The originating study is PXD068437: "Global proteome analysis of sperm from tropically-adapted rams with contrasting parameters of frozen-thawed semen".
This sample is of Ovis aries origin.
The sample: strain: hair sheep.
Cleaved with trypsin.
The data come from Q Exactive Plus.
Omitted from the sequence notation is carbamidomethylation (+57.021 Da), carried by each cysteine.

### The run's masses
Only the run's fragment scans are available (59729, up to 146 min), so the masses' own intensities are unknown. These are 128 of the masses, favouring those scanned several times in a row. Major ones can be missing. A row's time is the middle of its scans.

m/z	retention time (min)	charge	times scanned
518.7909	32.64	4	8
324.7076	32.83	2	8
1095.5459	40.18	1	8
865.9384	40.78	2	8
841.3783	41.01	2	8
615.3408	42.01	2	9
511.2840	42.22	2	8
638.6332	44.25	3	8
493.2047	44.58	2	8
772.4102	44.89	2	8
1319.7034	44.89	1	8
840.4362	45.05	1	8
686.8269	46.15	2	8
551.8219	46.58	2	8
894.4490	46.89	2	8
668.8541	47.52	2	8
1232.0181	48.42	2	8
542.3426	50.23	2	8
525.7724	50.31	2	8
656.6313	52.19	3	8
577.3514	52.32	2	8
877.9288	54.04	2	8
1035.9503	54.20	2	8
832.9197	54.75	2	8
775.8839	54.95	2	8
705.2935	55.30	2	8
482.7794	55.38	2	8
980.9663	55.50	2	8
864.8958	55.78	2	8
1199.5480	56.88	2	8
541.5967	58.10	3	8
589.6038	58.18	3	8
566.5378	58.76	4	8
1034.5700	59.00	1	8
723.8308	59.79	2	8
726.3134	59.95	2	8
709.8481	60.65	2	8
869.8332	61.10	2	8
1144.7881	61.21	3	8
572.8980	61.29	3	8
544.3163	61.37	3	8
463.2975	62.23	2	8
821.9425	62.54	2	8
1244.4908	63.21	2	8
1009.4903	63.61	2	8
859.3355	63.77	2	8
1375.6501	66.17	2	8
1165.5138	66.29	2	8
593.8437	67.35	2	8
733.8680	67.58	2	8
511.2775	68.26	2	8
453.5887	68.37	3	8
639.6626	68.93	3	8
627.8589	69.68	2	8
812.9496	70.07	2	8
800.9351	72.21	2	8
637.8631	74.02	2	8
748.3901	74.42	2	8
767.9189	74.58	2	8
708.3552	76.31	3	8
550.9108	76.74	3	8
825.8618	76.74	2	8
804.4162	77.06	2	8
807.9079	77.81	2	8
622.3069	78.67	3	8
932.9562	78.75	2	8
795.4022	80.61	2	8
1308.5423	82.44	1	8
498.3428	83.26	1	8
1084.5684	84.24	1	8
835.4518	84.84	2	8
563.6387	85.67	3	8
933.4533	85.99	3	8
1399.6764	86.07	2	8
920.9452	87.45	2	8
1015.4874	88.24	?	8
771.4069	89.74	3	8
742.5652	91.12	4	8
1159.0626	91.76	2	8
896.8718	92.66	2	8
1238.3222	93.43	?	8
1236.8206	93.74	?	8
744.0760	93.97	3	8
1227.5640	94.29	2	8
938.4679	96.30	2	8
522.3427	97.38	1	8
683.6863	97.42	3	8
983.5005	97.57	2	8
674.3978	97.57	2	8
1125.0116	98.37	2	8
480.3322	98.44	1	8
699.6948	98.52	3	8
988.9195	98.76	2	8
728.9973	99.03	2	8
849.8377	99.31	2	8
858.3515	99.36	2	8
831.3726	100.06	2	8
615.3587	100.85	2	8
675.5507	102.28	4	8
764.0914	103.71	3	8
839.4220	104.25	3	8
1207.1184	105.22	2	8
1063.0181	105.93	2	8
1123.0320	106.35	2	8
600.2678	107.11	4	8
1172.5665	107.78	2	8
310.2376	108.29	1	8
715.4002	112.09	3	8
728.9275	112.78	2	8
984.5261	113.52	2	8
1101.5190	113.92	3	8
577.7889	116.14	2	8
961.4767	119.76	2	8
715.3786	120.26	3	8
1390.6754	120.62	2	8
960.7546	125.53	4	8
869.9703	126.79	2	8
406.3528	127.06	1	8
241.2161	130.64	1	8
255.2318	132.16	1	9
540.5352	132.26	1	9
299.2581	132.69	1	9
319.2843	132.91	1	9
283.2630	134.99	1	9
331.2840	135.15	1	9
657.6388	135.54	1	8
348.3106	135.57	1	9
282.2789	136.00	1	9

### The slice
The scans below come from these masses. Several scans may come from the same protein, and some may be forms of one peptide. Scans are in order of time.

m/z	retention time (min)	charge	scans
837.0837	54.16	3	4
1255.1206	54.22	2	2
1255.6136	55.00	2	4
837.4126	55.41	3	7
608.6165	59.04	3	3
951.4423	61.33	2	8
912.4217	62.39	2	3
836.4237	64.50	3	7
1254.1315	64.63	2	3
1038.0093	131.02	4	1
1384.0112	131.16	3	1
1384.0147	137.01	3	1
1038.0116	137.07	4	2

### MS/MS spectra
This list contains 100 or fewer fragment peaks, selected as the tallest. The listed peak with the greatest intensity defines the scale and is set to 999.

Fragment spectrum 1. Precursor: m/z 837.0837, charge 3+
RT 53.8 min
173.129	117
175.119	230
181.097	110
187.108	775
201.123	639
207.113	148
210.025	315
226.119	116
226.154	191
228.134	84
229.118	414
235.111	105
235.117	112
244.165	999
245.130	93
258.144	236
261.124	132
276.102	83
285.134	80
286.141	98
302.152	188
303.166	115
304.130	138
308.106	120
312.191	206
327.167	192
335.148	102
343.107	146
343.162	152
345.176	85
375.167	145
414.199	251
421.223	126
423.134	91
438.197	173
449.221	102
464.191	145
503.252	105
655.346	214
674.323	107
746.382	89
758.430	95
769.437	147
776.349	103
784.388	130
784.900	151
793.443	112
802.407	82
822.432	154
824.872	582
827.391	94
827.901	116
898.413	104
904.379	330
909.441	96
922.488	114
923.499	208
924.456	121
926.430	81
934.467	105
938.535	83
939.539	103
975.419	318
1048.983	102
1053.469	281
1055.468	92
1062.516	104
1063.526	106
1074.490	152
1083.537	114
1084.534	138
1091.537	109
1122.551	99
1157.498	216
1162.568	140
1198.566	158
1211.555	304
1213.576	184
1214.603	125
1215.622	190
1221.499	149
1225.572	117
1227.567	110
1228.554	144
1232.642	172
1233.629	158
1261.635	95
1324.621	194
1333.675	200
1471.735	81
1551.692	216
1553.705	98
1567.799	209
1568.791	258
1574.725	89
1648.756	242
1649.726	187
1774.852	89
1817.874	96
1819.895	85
Proposed peptides:
* SVASFSIYSPHTGIQEYQNGVPK	firm, 99%
From: Carboxypeptidase Q (CPQ, A0AC11ASC3)
Ions assigned: 244.17 -> y2, 934.47 -> y8, 1062.52 -> y9, 1232.64 -> y11, 1333.68 -> y12, 1567.80 -> y14, 784.39 -> y14²⁺, 827.90 -> y15²⁺, 1817.87 -> y16, 909.44 -> y16²⁺, 187.11 -> b2, 258.14 -> b3, 345.18 -> b4, 226.15 -> y2-H2O, 1214.60 -> y11-H2O, 1215.62 -> y11-NH3, 327.17 -> b4-H2O, 924.46 -> b9-H2O, 1063.53 -> y9 isotope, 1568.79 -> y14 isotope

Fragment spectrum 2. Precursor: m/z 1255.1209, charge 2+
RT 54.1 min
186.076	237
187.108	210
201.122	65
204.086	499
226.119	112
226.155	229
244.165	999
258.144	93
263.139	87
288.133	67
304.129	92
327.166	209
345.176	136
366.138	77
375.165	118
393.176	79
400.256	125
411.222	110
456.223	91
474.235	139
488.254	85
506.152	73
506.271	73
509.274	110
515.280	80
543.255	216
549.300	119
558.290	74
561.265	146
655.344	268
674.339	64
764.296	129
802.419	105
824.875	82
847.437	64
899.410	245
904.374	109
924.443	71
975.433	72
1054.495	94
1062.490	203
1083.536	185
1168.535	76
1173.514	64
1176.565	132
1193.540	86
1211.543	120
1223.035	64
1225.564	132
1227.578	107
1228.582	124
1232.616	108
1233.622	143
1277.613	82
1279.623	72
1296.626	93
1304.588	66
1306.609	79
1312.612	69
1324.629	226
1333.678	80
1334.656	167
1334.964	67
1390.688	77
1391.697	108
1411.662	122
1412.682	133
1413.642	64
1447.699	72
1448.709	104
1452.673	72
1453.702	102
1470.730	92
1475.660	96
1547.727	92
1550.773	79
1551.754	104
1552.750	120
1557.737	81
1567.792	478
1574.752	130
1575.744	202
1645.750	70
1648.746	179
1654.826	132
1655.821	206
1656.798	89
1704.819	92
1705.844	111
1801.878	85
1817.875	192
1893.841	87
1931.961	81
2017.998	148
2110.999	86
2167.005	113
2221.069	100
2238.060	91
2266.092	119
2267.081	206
Same neutral mass as scan 1, in a different charge state and at about the same time. The peaks in common include scan 1's b2, b3, b4, y2, y11, y12, y14 and y16.
Proposed peptides:
* SVASFSIYSPHTGIQEYQNGVPK	firm, 99%
From: Carboxypeptidase Q (CPQ, A0AC11ASC3)
Ions assigned: 244.17 -> y2, 400.26 -> y4, 1232.62 -> y11, 1333.68 -> y12, 1470.73 -> y13, 1567.79 -> y14, 1654.83 -> y15, 1817.88 -> y16, 2018.00 -> y18, 187.11 -> b2, 258.14 -> b3, 345.18 -> b4, 1176.57 -> b11, 1277.61 -> b12, 1704.82 -> b16, 2167.01 -> b20, 2266.09 -> b21, 226.16 -> y2-H2O, 1453.70 -> y13-NH3, 1550.77 -> y14-NH3, 327.17 -> b4-H2O, 474.24 -> b5-H2O, 561.27 -> b6-H2O, 924.44 -> b9-H2O, 393.18 -> internal-ASFS, 506.27 -> internal-PHTGI, 1233.62 -> y11 isotope, 1655.82 -> y15 isotope, 2267.08 -> b21 isotope

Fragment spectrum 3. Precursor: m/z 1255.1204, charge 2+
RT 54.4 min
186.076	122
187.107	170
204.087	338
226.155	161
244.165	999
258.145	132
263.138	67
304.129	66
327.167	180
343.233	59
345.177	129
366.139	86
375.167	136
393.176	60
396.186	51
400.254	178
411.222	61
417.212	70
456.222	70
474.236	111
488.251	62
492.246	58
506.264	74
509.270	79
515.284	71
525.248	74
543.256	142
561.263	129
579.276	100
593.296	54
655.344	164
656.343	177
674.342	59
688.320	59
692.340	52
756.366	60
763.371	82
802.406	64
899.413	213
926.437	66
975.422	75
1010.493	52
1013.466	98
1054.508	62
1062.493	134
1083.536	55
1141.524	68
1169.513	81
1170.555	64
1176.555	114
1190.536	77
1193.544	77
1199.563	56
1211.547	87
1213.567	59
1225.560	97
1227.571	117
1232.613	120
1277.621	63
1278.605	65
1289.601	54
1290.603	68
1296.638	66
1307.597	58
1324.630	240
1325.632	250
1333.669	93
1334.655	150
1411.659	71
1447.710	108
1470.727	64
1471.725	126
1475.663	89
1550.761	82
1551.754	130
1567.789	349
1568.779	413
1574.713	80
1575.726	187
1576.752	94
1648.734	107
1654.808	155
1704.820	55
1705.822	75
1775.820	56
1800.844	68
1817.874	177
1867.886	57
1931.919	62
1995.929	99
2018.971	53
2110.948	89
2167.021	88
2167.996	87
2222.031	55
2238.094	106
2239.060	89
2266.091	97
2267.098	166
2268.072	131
Same precursor as scan 2 and at about the same time. Recurring here: that scan's y2, y4, y11, y12, y13, y14, y15 and y16.
Proposed peptides:
* SVASFSIYSPHTGIQEYQNGVPK	firm, 99%
From: Carboxypeptidase Q (CPQ, A0AC11ASC3)
Ions assigned: 244.17 -> y2, 343.23 -> y3, 400.25 -> y4, 1232.61 -> y11, 1333.67 -> y12, 1470.73 -> y13, 1567.79 -> y14, 1654.81 -> y15, 1817.87 -> y16, 187.11 -> b2, 258.15 -> b3, 345.18 -> b4, 492.25 -> b5, 579.28 -> b6, 1176.56 -> b11, 1277.62 -> b12, 1334.66 -> b13, 1447.71 -> b14, 1704.82 -> b16, 1867.89 -> b17, 1995.93 -> b18, 2167.02 -> b20, 2266.09 -> b21, 226.16 -> y2-H2O, 1550.76 -> y14-NH3, 1800.84 -> y16-NH3, 327.17 -> b4-H2O, 474.24 -> b5-H2O, 561.26 -> b6-H2O, 674.34 -> b7-H2O, 393.18 -> internal-ASFS, 1551.75 -> y14-NH3 isotope, 1568.78 -> y14 isotope, 1705.82 -> b16 isotope, 2267.10 -> b21 isotope

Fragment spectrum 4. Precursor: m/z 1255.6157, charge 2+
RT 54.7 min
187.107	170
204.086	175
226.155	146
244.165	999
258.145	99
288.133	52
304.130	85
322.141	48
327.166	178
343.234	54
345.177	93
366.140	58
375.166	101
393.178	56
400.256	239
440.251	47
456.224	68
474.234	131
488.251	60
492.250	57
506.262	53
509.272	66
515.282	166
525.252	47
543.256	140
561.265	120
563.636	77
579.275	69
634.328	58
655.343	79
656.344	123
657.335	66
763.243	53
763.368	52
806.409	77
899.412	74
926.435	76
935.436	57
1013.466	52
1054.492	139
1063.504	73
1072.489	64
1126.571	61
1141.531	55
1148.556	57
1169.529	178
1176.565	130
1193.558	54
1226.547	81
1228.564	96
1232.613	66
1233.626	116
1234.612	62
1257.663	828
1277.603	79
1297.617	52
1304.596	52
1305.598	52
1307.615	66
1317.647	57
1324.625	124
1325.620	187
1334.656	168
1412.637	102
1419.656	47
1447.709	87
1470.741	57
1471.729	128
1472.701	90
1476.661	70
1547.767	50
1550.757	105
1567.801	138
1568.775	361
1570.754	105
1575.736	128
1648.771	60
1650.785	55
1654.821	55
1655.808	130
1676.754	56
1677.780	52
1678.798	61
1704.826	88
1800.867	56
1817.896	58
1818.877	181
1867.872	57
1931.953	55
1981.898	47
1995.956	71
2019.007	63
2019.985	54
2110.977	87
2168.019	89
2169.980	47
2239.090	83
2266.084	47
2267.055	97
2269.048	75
Against scan 1, this peptide measures about 0.99 Da heavier. Recurring here: scan 1's b2, b3, b4 and y2. Moved by the same mass: that scan's y8 to 935.44, y9 to 1063.50, y11 to 1233.63, y14 to 1568.78, y16 to 1818.88.
Proposed peptides:
* SVASFSIYSPHTGIQEYQN[Deamidated]GVPK	firm, 99%
From: Carboxypeptidase Q (CPQ, A0AC11ASC3)
Ions assigned: 244.17 -> y2, 343.23 -> y3, 400.26 -> y4, 515.28 -> y5, 806.41 -> y7, 935.44 -> y8, 1063.50 -> y9, 1233.63 -> y11, 1471.73 -> y13, 1568.78 -> y14, 1655.81 -> y15, 1818.88 -> y16, 1931.95 -> y17, 2019.01 -> y18, 187.11 -> b2, 258.15 -> b3, 345.18 -> b4, 492.25 -> b5, 579.28 -> b6, 1176.57 -> b11, 1277.60 -> b12, 1334.66 -> b13, 1447.71 -> b14, 1704.83 -> b16, 1867.87 -> b17, 1995.96 -> b18, 2110.98 -> b19, 2168.02 -> b20, 2267.06 -> b21, 226.16 -> y2-H2O, 1317.65 -> y12-NH3, 1550.76 -> y14-H2O, 1800.87 -> y16-H2O, 327.17 -> b4-H2O, 474.23 -> b5-H2O, 561.27 -> b6-H2O, 304.13 -> internal-SFS-H2O, 322.14 -> internal-SFS, 393.18 -> internal-ASFS, 634.33 -> internal-PHTGIQ

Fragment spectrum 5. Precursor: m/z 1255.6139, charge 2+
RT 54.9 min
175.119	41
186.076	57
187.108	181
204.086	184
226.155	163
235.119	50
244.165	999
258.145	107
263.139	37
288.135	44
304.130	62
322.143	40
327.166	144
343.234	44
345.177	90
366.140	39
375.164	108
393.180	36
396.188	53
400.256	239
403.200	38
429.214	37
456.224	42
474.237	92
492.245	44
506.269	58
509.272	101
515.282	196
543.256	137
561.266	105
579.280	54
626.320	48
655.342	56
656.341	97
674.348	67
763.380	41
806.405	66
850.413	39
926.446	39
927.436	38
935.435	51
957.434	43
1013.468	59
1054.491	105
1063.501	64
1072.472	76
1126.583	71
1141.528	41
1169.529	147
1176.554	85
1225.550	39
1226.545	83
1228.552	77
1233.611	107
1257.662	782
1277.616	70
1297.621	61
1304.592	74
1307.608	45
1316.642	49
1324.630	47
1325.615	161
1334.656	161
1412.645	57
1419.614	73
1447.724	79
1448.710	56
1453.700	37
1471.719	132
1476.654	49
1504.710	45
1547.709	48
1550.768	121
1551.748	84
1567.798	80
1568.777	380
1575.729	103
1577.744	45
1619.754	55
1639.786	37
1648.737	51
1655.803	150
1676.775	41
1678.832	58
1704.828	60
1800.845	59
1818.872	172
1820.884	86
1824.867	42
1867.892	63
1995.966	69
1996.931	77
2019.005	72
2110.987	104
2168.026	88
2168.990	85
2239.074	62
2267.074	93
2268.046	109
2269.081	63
Same precursor as scan 4 and at about the same time. Recurring here: that scan's y8, y9, y11, y13, y14, y15, y16 and y18.
Proposed peptides:
* SVASFSIYSPHTGIQEYQN[Deamidated]GVPK	firm, 99%
From: Carboxypeptidase Q (CPQ, A0AC11ASC3)
Ions assigned: 244.17 -> y2, 343.23 -> y3, 400.26 -> y4, 515.28 -> y5, 806.41 -> y7, 935.44 -> y8, 1063.50 -> y9, 1233.61 -> y11, 1471.72 -> y13, 1568.78 -> y14, 1655.80 -> y15, 1818.87 -> y16, 2019.01 -> y18, 187.11 -> b2, 258.15 -> b3, 345.18 -> b4, 492.25 -> b5, 579.28 -> b6, 1176.55 -> b11, 1277.62 -> b12, 1334.66 -> b13, 1447.72 -> b14, 1704.83 -> b16, 1867.89 -> b17, 1995.97 -> b18, 2110.99 -> b19, 2267.07 -> b21, 226.16 -> y2-H2O, 626.32 -> y6-NH3, 1453.70 -> y13-H2O, 1550.77 -> y14-H2O, 1551.75 -> y14-NH3, 1800.85 -> y16-H2O, 327.17 -> b4-H2O, 474.24 -> b5-H2O, 561.27 -> b6-H2O, 674.35 -> b7-H2O, 1316.64 -> b13-H2O, 2239.07 -> a21, 235.12 -> internal-PH, 304.13 -> internal-SFS-H2O, 322.14 -> internal-SFS, 393.18 -> internal-ASFS

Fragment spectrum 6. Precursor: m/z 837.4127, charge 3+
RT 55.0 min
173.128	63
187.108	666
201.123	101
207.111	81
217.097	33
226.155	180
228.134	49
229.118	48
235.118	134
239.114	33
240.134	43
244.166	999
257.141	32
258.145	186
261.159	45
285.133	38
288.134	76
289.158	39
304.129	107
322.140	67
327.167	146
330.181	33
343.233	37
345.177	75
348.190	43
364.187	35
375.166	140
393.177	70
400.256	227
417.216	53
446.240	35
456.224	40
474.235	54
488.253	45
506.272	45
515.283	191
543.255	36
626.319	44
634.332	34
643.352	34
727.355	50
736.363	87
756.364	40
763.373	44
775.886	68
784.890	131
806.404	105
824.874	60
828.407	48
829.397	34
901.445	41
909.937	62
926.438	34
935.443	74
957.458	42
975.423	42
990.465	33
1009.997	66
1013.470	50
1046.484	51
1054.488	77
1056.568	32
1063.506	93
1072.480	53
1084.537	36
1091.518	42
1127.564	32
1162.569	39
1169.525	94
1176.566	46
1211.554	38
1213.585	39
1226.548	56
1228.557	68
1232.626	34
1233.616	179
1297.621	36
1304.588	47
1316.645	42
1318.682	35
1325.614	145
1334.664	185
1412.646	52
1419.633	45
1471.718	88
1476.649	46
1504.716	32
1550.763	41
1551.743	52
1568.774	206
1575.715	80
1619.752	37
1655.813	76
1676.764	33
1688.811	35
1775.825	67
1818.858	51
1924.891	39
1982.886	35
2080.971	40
Same neutral mass as scan 4, at another charge and at about the same time. The peaks in common include scan 4's y7, y8, y9, y11, y13, y14, y15 and y16.
Proposed peptides:
* SVASFSIYSPHTGIQEYQN[Deamidated]GVPK	firm, 99%
From: Carboxypeptidase Q (CPQ, A0AC11ASC3)
Ions assigned: 244.17 -> y2, 343.23 -> y3, 400.26 -> y4, 515.28 -> y5, 806.40 -> y7, 935.44 -> y8, 1063.51 -> y9, 1233.62 -> y11, 1471.72 -> y13, 736.36 -> y13²⁺, 1568.77 -> y14, 784.89 -> y14²⁺, 1655.81 -> y15, 828.41 -> y15²⁺, 1818.86 -> y16, 909.94 -> y16²⁺, 1010.00 -> y18²⁺, 1162.57 -> y21²⁺, 187.11 -> b2, 258.15 -> b3, 345.18 -> b4, 1176.57 -> b11, 226.16 -> y2-H2O, 626.32 -> y6-NH3, 1046.48 -> y9-NH3, 727.36 -> y13-H2O²⁺, 1550.76 -> y14-H2O, 1551.74 -> y14-NH3, 775.89 -> y14-H2O²⁺, 240.13 -> b3-H2O, 327.17 -> b4-H2O, 474.24 -> b5-H2O, 173.13 -> internal-SI-CO, 201.12 -> internal-SI, 235.12 -> internal-PH, 239.11 -> internal-HT, 304.13 -> internal-SFS-H2O, 322.14 -> internal-SFS, 330.18 -> internal-FSI-H2O, 348.19 -> internal-FSI, 364.19 -> internal-SIY, 393.18 -> internal-ASFS, 506.27 -> internal-PHTGI, 634.33 -> internal-PHTGIQ

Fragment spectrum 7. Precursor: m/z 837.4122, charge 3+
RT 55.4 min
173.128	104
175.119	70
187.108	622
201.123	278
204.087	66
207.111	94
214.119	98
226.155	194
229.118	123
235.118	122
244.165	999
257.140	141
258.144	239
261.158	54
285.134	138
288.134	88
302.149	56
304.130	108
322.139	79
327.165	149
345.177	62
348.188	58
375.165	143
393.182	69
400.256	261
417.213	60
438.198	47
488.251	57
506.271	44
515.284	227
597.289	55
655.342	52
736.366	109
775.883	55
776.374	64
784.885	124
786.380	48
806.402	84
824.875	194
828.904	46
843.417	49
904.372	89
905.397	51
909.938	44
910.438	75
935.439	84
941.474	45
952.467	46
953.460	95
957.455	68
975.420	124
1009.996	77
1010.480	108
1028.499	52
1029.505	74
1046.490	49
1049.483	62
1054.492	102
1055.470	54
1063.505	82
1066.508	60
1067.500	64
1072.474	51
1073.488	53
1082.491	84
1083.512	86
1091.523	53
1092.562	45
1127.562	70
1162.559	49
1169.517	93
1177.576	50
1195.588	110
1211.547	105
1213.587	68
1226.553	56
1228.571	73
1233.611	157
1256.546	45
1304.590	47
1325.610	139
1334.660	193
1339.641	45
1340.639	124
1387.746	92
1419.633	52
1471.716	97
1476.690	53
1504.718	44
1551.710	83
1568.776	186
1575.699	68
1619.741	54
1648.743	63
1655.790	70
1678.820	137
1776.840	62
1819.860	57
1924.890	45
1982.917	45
The same precursor as scan 6 and at about the same time. The peaks in common include scan 6's y13, y13²⁺, y14, y14²⁺, y15, y16²⁺, y18²⁺ and y21²⁺.
Proposed peptides:
* SVASFSIYSPHTGIQEYQN[Deamidated]GVPK	firm, 99%
From: Carboxypeptidase Q (CPQ, A0AC11ASC3)
Ions assigned: 244.17 -> y2, 400.26 -> y4, 515.28 -> y5, 806.40 -> y7, 935.44 -> y8, 1063.51 -> y9, 1233.61 -> y11, 1471.72 -> y13, 736.37 -> y13²⁺, 1568.78 -> y14, 784.89 -> y14²⁺, 1655.79 -> y15, 909.94 -> y16²⁺, 1010.00 -> y18²⁺, 1083.51 -> y19²⁺, 1162.56 -> y21²⁺, 187.11 -> b2, 258.14 -> b3, 345.18 -> b4, 226.16 -> y2-H2O, 1046.49 -> y9-NH3, 775.88 -> y14-H2O²⁺, 776.37 -> y14-NH3²⁺, 327.17 -> b4-H2O, 173.13 -> internal-SI-CO, 201.12 -> internal-SI, 235.12 -> internal-PH, 304.13 -> internal-SFS-H2O, 322.14 -> internal-SFS, 506.27 -> internal-PHTGI, 910.44 -> y16²⁺ isotope

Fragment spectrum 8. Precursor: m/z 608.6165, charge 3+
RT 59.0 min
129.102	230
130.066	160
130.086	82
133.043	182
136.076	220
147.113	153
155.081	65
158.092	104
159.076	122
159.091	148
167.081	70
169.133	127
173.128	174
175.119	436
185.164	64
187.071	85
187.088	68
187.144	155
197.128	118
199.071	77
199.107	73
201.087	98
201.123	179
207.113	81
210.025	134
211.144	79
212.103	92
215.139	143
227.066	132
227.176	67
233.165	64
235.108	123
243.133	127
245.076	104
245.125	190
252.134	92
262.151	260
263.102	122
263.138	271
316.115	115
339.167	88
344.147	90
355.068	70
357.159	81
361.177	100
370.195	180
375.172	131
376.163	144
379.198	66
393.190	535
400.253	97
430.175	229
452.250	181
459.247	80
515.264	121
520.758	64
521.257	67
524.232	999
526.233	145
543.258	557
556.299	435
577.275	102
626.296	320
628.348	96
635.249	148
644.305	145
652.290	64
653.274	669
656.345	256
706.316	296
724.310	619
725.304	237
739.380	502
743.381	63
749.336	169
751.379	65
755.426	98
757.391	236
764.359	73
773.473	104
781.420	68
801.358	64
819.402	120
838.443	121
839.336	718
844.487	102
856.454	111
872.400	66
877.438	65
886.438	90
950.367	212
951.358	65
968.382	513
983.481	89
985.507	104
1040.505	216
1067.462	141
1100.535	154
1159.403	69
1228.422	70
Proposed peptides:
* IPTACITVEDAEMMSR	firm, 98%
From: Carboxypeptidase Q (CPQ, A0AC11ASC3)
Ions assigned: 175.12 -> y1, 262.15 -> y2, 393.19 -> y3, 524.23 -> y4, 653.27 -> y5, 724.31 -> y6, 839.34 -> y7, 968.38 -> y8, 1067.46 -> y9, 211.14 -> b2, 543.26 -> b5, 656.35 -> b6, 757.39 -> b7, 856.45 -> b8, 985.51 -> b9, 1100.54 -> b10, 158.09 -> y1-NH3, 245.13 -> y2-NH3, 376.16 -> y3-NH3, 950.37 -> y8-H2O, 951.36 -> y8-NH3, 739.38 -> b7-H2O, 838.44 -> b8-H2O, 515.26 -> a5, 628.35 -> a6, 159.08 -> internal-DA-CO, 173.13 -> internal-TV-CO, 187.07 -> internal-DA, 187.14 -> internal-IT-CO, 197.13 -> internal-IT-H2O, 199.11 -> internal-PT, 201.09 -> internal-AE, 201.12 -> internal-TV, 215.14 -> internal-IT, 227.07 -> internal-ED-H2O, 245.08 -> internal-ED, 316.12 -> internal-EDA, 344.15 -> internal-VED, 357.16 -> internal-CIT-H2O, 375.17 -> internal-CIT, 430.18 -> internal-PTAC, 644.31 -> internal-PTACIT, 133.04 -> imm C(cam)

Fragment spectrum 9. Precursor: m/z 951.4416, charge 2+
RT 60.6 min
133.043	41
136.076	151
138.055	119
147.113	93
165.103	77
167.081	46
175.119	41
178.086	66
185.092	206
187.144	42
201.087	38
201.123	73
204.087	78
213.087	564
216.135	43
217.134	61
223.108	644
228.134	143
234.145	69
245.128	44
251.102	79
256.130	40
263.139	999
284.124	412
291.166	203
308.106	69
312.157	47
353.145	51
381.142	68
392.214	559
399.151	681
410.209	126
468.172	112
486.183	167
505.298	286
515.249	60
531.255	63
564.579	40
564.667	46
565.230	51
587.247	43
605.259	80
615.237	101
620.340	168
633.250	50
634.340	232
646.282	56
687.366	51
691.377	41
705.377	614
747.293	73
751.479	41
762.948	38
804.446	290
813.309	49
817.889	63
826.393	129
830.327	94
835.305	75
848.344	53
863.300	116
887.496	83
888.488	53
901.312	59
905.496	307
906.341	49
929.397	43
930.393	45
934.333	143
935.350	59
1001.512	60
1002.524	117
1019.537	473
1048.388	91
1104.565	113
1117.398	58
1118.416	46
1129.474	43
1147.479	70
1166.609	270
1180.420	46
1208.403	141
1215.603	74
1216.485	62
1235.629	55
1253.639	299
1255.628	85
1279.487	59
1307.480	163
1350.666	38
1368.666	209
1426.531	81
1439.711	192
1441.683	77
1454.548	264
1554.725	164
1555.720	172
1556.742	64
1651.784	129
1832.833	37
Proposed peptides:
* SYPDADSFNTVAEITGSK	firm, 99%
From: Carboxypeptidase Q (CPQ, A0AC11ASC3)
Ions assigned: 147.11 -> y1, 234.15 -> y2, 291.17 -> y3, 392.21 -> y4, 505.30 -> y5, 634.34 -> y6, 705.38 -> y7, 804.45 -> y8, 905.50 -> y9, 1019.54 -> y10, 1166.61 -> y11, 1253.64 -> y12, 1368.67 -> y13, 1439.71 -> y14, 1554.73 -> y15, 1651.78 -> y16, 826.39 -> y16²⁺, 251.10 -> b2, 216.14 -> y2-H2O, 687.37 -> y7-H2O, 1235.63 -> y12-H2O, 1350.67 -> y13-H2O, 817.89 -> y16-NH3²⁺, 223.11 -> a2, 185.09 -> internal-PD-CO, 201.09 -> internal-AE, 201.12 -> internal-TV, 213.09 -> internal-PD, 284.12 -> internal-PDA, 399.15 -> internal-PDAD, 486.18 -> internal-PDADS, 633.25 -> internal-PDADSF, 136.08 -> imm Y, 1555.72 -> y15 isotope

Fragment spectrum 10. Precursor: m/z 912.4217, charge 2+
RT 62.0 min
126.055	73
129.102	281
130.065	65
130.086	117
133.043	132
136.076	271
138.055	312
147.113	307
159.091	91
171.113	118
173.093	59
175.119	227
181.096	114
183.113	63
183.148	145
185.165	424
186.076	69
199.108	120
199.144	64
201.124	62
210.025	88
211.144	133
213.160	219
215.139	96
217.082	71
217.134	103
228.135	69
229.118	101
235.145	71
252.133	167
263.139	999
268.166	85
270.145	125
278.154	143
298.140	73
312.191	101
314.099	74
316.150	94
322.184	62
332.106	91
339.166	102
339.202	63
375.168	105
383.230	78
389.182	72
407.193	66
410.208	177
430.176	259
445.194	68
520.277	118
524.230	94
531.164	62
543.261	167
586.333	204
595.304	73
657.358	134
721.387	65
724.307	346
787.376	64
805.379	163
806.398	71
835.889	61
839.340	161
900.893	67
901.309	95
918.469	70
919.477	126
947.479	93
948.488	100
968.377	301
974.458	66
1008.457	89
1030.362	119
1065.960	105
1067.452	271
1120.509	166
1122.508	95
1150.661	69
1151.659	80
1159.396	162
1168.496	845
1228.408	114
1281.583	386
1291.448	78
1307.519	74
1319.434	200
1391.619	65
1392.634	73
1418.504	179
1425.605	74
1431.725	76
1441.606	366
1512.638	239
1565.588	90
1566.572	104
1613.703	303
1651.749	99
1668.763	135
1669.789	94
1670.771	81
Same neutral mass as scan 8, in a different charge state, but 3 min later. Shared peaks include scan 8's b2, b5, y1, y4, y6, y7, y8 and y9.
Proposed peptides:
* IPTACITVEDAEMMSR	firm, 99%
From: Carboxypeptidase Q (CPQ, A0AC11ASC3)
Ions assigned: 175.12 -> y1, 524.23 -> y4, 724.31 -> y6, 839.34 -> y7, 968.38 -> y8, 1067.45 -> y9, 1168.50 -> y10, 1281.58 -> y11, 1441.61 -> y12, 1512.64 -> y13, 1613.70 -> y14, 211.14 -> b2, 312.19 -> b3, 383.23 -> b4, 543.26 -> b5, 183.15 -> a2, 252.13 -> internal-PTA-H2O, 270.15 -> internal-PTA, 375.17 -> internal-CIT, 430.18 -> internal-PTAC, 445.19 -> internal-TVED, 133.04 -> imm C(cam)

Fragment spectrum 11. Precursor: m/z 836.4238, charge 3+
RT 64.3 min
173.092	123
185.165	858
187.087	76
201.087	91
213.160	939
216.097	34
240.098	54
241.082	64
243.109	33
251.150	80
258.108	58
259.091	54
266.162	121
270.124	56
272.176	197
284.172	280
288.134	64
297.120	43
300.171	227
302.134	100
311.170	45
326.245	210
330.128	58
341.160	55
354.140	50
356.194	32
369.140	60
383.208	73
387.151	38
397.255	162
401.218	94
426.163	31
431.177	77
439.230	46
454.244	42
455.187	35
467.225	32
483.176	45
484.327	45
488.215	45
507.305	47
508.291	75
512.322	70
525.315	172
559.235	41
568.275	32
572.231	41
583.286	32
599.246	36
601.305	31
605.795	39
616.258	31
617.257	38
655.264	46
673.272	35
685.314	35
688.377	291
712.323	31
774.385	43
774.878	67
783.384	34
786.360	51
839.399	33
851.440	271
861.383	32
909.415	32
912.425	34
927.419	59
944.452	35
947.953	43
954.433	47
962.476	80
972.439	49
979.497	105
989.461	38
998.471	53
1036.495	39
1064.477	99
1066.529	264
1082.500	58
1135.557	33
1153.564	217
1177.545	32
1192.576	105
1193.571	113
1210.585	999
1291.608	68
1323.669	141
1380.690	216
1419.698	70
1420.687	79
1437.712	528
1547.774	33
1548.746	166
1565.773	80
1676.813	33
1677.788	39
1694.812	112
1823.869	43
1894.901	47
Proposed peptides:
* LVLWTAEEQGGIGSSQYYQLHK	firm, 99%
From: Carboxypeptidase Q (CPQ, A0AC11ASC3)
Ions assigned: 284.17 -> y2, 397.26 -> y3, 525.32 -> y4, 688.38 -> y5, 851.44 -> y6, 979.50 -> y7, 1066.53 -> y8, 1153.56 -> y9, 1210.59 -> y10, 605.80 -> y10²⁺, 1323.67 -> y11, 1380.69 -> y12, 1437.71 -> y13, 1565.77 -> y14, 783.38 -> y14²⁺, 1694.81 -> y15, 1823.87 -> y16, 912.43 -> y16²⁺, 1894.90 -> y17, 947.95 -> y17²⁺, 998.47 -> y18²⁺, 213.16 -> b2, 326.25 -> b3, 512.32 -> b4, 266.16 -> y2-H2O, 507.31 -> y4-H2O, 508.29 -> y4-NH3, 962.48 -> y7-NH3, 1135.56 -> y9-H2O, 568.28 -> y9-H2O²⁺, 1192.58 -> y10-H2O, 1193.57 -> y10-NH3, 1419.70 -> y13-H2O, 1420.69 -> y13-NH3, 1547.77 -> y14-H2O, 1548.75 -> y14-NH3, 774.39 -> y14-H2O²⁺, 774.88 -> y14-NH3²⁺, 1676.81 -> y15-H2O, 1677.79 -> y15-NH3, 839.40 -> y15-NH3²⁺, 989.46 -> y18-H2O²⁺, 1082.50 -> y19-H2O²⁺, 185.17 -> a2, 484.33 -> a4, 173.09 -> internal-TA, 201.09 -> internal-AE, 216.10 -> internal-SQ, 240.10 -> internal-EQ-H2O, 241.08 -> internal-EE-H2O, 243.11 -> internal-QGG, 251.15 -> internal-LH, 258.11 -> internal-EQ, 259.09 -> internal-EE, 270.12 -> internal-WT-H2O, 272.18 -> internal-LW-CO, 288.13 -> internal-WT, 300.17 -> internal-LW, 302.13 -> internal-TAE, 330.13 -> internal-AEE, 356.19 -> internal-QGGI, 369.14 -> internal-EEQ-H2O, 383.21 -> internal-LWT-H2O, 387.15 -> internal-EEQ, 401.22 -> internal-LWT, 431.18 -> internal-TAEE, 488.22 -> internal-WTAE

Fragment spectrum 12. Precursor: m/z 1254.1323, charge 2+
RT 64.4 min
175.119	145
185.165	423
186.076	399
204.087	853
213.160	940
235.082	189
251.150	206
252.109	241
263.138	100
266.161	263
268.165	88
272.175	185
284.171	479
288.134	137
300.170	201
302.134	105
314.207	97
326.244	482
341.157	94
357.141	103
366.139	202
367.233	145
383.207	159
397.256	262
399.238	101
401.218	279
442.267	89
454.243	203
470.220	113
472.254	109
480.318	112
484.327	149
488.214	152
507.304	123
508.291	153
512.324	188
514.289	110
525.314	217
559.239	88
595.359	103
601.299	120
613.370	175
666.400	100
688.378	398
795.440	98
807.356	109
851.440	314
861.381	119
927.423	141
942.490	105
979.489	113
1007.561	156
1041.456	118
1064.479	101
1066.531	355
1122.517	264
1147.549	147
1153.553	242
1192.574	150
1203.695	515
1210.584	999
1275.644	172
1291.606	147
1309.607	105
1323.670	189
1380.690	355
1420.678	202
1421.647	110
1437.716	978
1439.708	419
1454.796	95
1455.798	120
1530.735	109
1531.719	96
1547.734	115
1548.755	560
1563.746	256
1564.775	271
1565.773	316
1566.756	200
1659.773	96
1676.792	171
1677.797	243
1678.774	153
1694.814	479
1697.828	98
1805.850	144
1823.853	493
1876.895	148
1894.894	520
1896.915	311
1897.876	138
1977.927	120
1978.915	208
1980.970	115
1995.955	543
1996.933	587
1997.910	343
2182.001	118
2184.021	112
Same neutral mass as scan 11, at another charge and at about the same time. The peaks in common include scan 11's y10, y11, y12, y13, y14, y15, y16 and y17.
Proposed peptides:
* LVLWTAEEQGGIGSSQYYQLHK	firm, 99%
From: Carboxypeptidase Q (CPQ, A0AC11ASC3)
Ions assigned: 284.17 -> y2, 397.26 -> y3, 525.31 -> y4, 688.38 -> y5, 851.44 -> y6, 1066.53 -> y8, 1153.55 -> y9, 1210.58 -> y10, 1323.67 -> y11, 1380.69 -> y12, 1437.72 -> y13, 1565.77 -> y14, 1694.81 -> y15, 1823.85 -> y16, 1894.89 -> y17, 1995.96 -> y18, 2182.00 -> y19, 213.16 -> b2, 326.24 -> b3, 512.32 -> b4, 613.37 -> b5, 942.49 -> b8, 266.16 -> y2-H2O, 507.30 -> y4-H2O, 508.29 -> y4-NH3, 1192.57 -> y10-H2O, 1420.68 -> y13-NH3, 1548.76 -> y14-NH3, 1676.79 -> y15-H2O, 1677.80 -> y15-NH3, 1805.85 -> y16-H2O, 1876.90 -> y17-H2O, 1977.93 -> y18-H2O, 1978.92 -> y18-NH3, 595.36 -> b5-H2O, 666.40 -> b6-H2O, 795.44 -> b7-H2O, 185.17 -> a2, 484.33 -> a4, 251.15 -> internal-LH, 272.18 -> internal-LW-CO, 288.13 -> internal-WT, 300.17 -> internal-LW, 302.13 -> internal-TAE, 383.21 -> internal-LWT-H2O, 399.24 -> internal-VLW, 401.22 -> internal-LWT, 472.25 -> internal-LWTA, 488.21 -> internal-WTAE

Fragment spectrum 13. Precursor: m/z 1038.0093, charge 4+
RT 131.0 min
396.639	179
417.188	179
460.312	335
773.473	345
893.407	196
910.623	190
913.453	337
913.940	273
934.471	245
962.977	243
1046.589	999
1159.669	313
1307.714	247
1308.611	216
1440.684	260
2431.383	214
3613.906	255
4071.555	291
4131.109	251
Proposed peptides:
* YPEQVVLVSGHLDSWDVGQGAMDDGGGAFISWEALSLIK selected as M+2	tentative, 60%
From: Carboxypeptidase Q (CPQ, A0AC11ASC3), if the peptide is right
Ions assigned: 460.31 -> y4, 773.47 -> y7, 1046.59 -> y9, 1159.67 -> y10, 913.45 -> b16²⁺, 962.98 -> b17²⁺

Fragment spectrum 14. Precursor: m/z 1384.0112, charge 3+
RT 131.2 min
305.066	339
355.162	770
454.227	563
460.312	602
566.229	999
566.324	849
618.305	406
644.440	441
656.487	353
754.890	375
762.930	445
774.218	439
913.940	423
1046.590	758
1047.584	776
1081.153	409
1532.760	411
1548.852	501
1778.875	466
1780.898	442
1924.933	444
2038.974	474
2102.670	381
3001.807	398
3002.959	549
Proposed peptides:
* YPEQVVLVSGHLDSWDVGQGAMDDGGGAFISWEALSLIK selected as M+3	tentative, 60%
From: Carboxypeptidase Q (CPQ, A0AC11ASC3), if the peptide is right
Ions assigned: 460.31 -> y4, 644.44 -> y6, 1046.59 -> y9, 1548.85 -> y15, 1778.88 -> y17, 1924.93 -> b17, 355.16 -> internal-PEQ, 454.23 -> internal-PEQV, 1047.58 -> y9 isotope

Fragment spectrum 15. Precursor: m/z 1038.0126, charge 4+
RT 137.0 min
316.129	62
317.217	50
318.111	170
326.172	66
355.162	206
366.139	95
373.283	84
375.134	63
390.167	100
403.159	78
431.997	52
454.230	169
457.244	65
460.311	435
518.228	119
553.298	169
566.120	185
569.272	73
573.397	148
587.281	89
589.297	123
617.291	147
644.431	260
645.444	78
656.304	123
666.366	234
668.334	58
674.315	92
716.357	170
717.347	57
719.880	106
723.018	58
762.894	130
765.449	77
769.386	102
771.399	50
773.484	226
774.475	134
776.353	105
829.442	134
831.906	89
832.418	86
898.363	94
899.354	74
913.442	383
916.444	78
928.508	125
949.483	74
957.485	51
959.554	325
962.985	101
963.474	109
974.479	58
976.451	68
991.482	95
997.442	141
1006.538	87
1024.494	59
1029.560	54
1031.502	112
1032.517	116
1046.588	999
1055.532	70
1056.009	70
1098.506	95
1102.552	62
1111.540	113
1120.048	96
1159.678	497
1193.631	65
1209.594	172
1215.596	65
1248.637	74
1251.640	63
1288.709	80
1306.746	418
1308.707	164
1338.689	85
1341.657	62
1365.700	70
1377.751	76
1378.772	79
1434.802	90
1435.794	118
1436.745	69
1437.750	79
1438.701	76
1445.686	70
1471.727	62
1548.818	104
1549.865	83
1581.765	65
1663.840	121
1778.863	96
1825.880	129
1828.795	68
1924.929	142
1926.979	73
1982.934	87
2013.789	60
Proposed peptides:
* YPEQVVLVSGHLDSWDVGQGAMDDGGGAFISWEALSLIK selected as M+2	firm, 98%
From: Carboxypeptidase Q (CPQ, A0AC11ASC3)
Ions assigned: 373.28 -> y3, 460.31 -> y4, 573.40 -> y5, 644.43 -> y6, 773.48 -> y7, 959.55 -> y8, 1046.59 -> y9, 1159.68 -> y10, 1306.75 -> y11, 1377.75 -> y12, 1434.80 -> y13, 1548.82 -> y15, 1663.84 -> y16, 1778.86 -> y17, 390.17 -> b3, 518.23 -> b4, 617.29 -> b5, 716.36 -> b6, 829.44 -> b7, 928.51 -> b8, 1437.75 -> b13, 762.89 -> b14²⁺, 1825.88 -> b16, 913.44 -> b16²⁺, 1924.93 -> b17, 962.99 -> b17²⁺, 991.48 -> b18²⁺, 1055.53 -> b19²⁺, 1029.56 -> y9-NH3, 1288.71 -> y11-H2O, 589.30 -> a5, 316.13 -> internal-WE, 318.11 -> internal-AMD, 355.16 -> internal-PEQ, 375.13 -> internal-GAMD, 403.16 -> internal-SWE, 454.23 -> internal-PEQV, 553.30 -> internal-PEQVV, 1435.79 -> y13 isotope

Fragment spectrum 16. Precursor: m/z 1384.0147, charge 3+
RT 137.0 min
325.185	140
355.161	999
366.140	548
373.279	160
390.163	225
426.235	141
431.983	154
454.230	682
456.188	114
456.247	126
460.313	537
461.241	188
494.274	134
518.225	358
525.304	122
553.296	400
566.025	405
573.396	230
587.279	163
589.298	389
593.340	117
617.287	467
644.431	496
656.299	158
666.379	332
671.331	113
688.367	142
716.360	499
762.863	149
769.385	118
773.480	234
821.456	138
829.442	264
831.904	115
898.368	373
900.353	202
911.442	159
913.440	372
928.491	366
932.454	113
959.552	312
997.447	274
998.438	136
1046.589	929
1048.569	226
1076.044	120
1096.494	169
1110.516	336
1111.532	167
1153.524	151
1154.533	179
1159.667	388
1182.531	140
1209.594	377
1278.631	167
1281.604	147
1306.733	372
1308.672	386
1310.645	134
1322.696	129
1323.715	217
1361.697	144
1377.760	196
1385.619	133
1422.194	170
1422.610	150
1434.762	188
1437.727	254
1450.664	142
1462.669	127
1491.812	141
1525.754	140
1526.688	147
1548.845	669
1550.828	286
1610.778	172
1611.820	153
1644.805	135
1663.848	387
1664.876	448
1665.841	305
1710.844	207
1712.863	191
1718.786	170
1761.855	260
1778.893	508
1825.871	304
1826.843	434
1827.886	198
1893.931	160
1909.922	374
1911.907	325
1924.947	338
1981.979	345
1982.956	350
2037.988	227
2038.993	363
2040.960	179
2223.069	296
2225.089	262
Proposed peptides:
* YPEQVVLVSGHLDSWDVGQGAMDDGGGAFISWEALSLIK selected as M+3	firm, 99%
From: Carboxypeptidase Q (CPQ, A0AC11ASC3)
Ions assigned: 373.28 -> y3, 460.31 -> y4, 573.40 -> y5, 644.43 -> y6, 773.48 -> y7, 959.55 -> y8, 1046.59 -> y9, 1159.67 -> y10, 1306.73 -> y11, 1377.76 -> y12, 1491.81 -> y14, 1548.85 -> y15, 1663.85 -> y16, 1778.89 -> y17, 1909.92 -> y18, 2037.99 -> y20, 2223.07 -> y22, 390.16 -> b3, 518.23 -> b4, 617.29 -> b5, 716.36 -> b6, 829.44 -> b7, 1322.70 -> b12, 1437.73 -> b13, 1710.84 -> b15, 1825.87 -> b16, 913.44 -> b16²⁺, 1924.95 -> b17, 1981.98 -> b18, 1385.62 -> b27²⁺, 1761.86 -> y17-NH3, 589.30 -> a5, 688.37 -> a6, 355.16 -> internal-PEQ, 454.23 -> internal-PEQV, 456.25 -> internal-EQVV, 553.30 -> internal-PEQVV, 666.38 -> internal-PEQVVL, 2038.99 -> y20 isotope

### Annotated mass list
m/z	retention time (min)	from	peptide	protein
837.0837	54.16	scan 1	SVASFSIYSPHTGIQEYQNGVPK	CPQ
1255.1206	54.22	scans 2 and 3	SVASFSIYSPHTGIQEYQNGVPK	CPQ
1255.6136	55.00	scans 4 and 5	SVASFSIYSPHTGIQEYQN[Deamidated]GVPK	CPQ
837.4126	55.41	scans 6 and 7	SVASFSIYSPHTGIQEYQN[Deamidated]GVPK	CPQ
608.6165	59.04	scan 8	IPTACITVEDAEMMSR	CPQ
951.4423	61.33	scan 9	SYPDADSFNTVAEITGSK	CPQ
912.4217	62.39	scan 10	IPTACITVEDAEMMSR	CPQ
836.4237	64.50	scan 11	LVLWTAEEQGGIGSSQYYQLHK	CPQ
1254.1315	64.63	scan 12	LVLWTAEEQGGIGSSQYYQLHK	CPQ
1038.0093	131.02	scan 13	YPEQVVLVSGHLDSWDVGQGAMDDGGGAFISWEALSLIK selected as M+2 (uncertain)	CPQ, if the peptide is right
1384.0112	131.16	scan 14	YPEQVVLVSGHLDSWDVGQGAMDDGGGAFISWEALSLIK selected as M+3 (uncertain)	CPQ, if the peptide is right
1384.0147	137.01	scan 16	YPEQVVLVSGHLDSWDVGQGAMDDGGGAFISWEALSLIK selected as M+3	CPQ
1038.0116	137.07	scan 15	YPEQVVLVSGHLDSWDVGQGAMDDGGGAFISWEALSLIK selected as M+2	CPQ

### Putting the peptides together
- Scans 1, 2, 3, 4, 5, 6, 7, 8, 9, 10, 11, 12, 15 and 16: 5 peptides of Carboxypeptidase Q (CPQ, A0AC11ASC3). These scans cover residues 232-270, 288-344 and 356-377 of its 498 residues. Scans 13 and 14 may belong here too.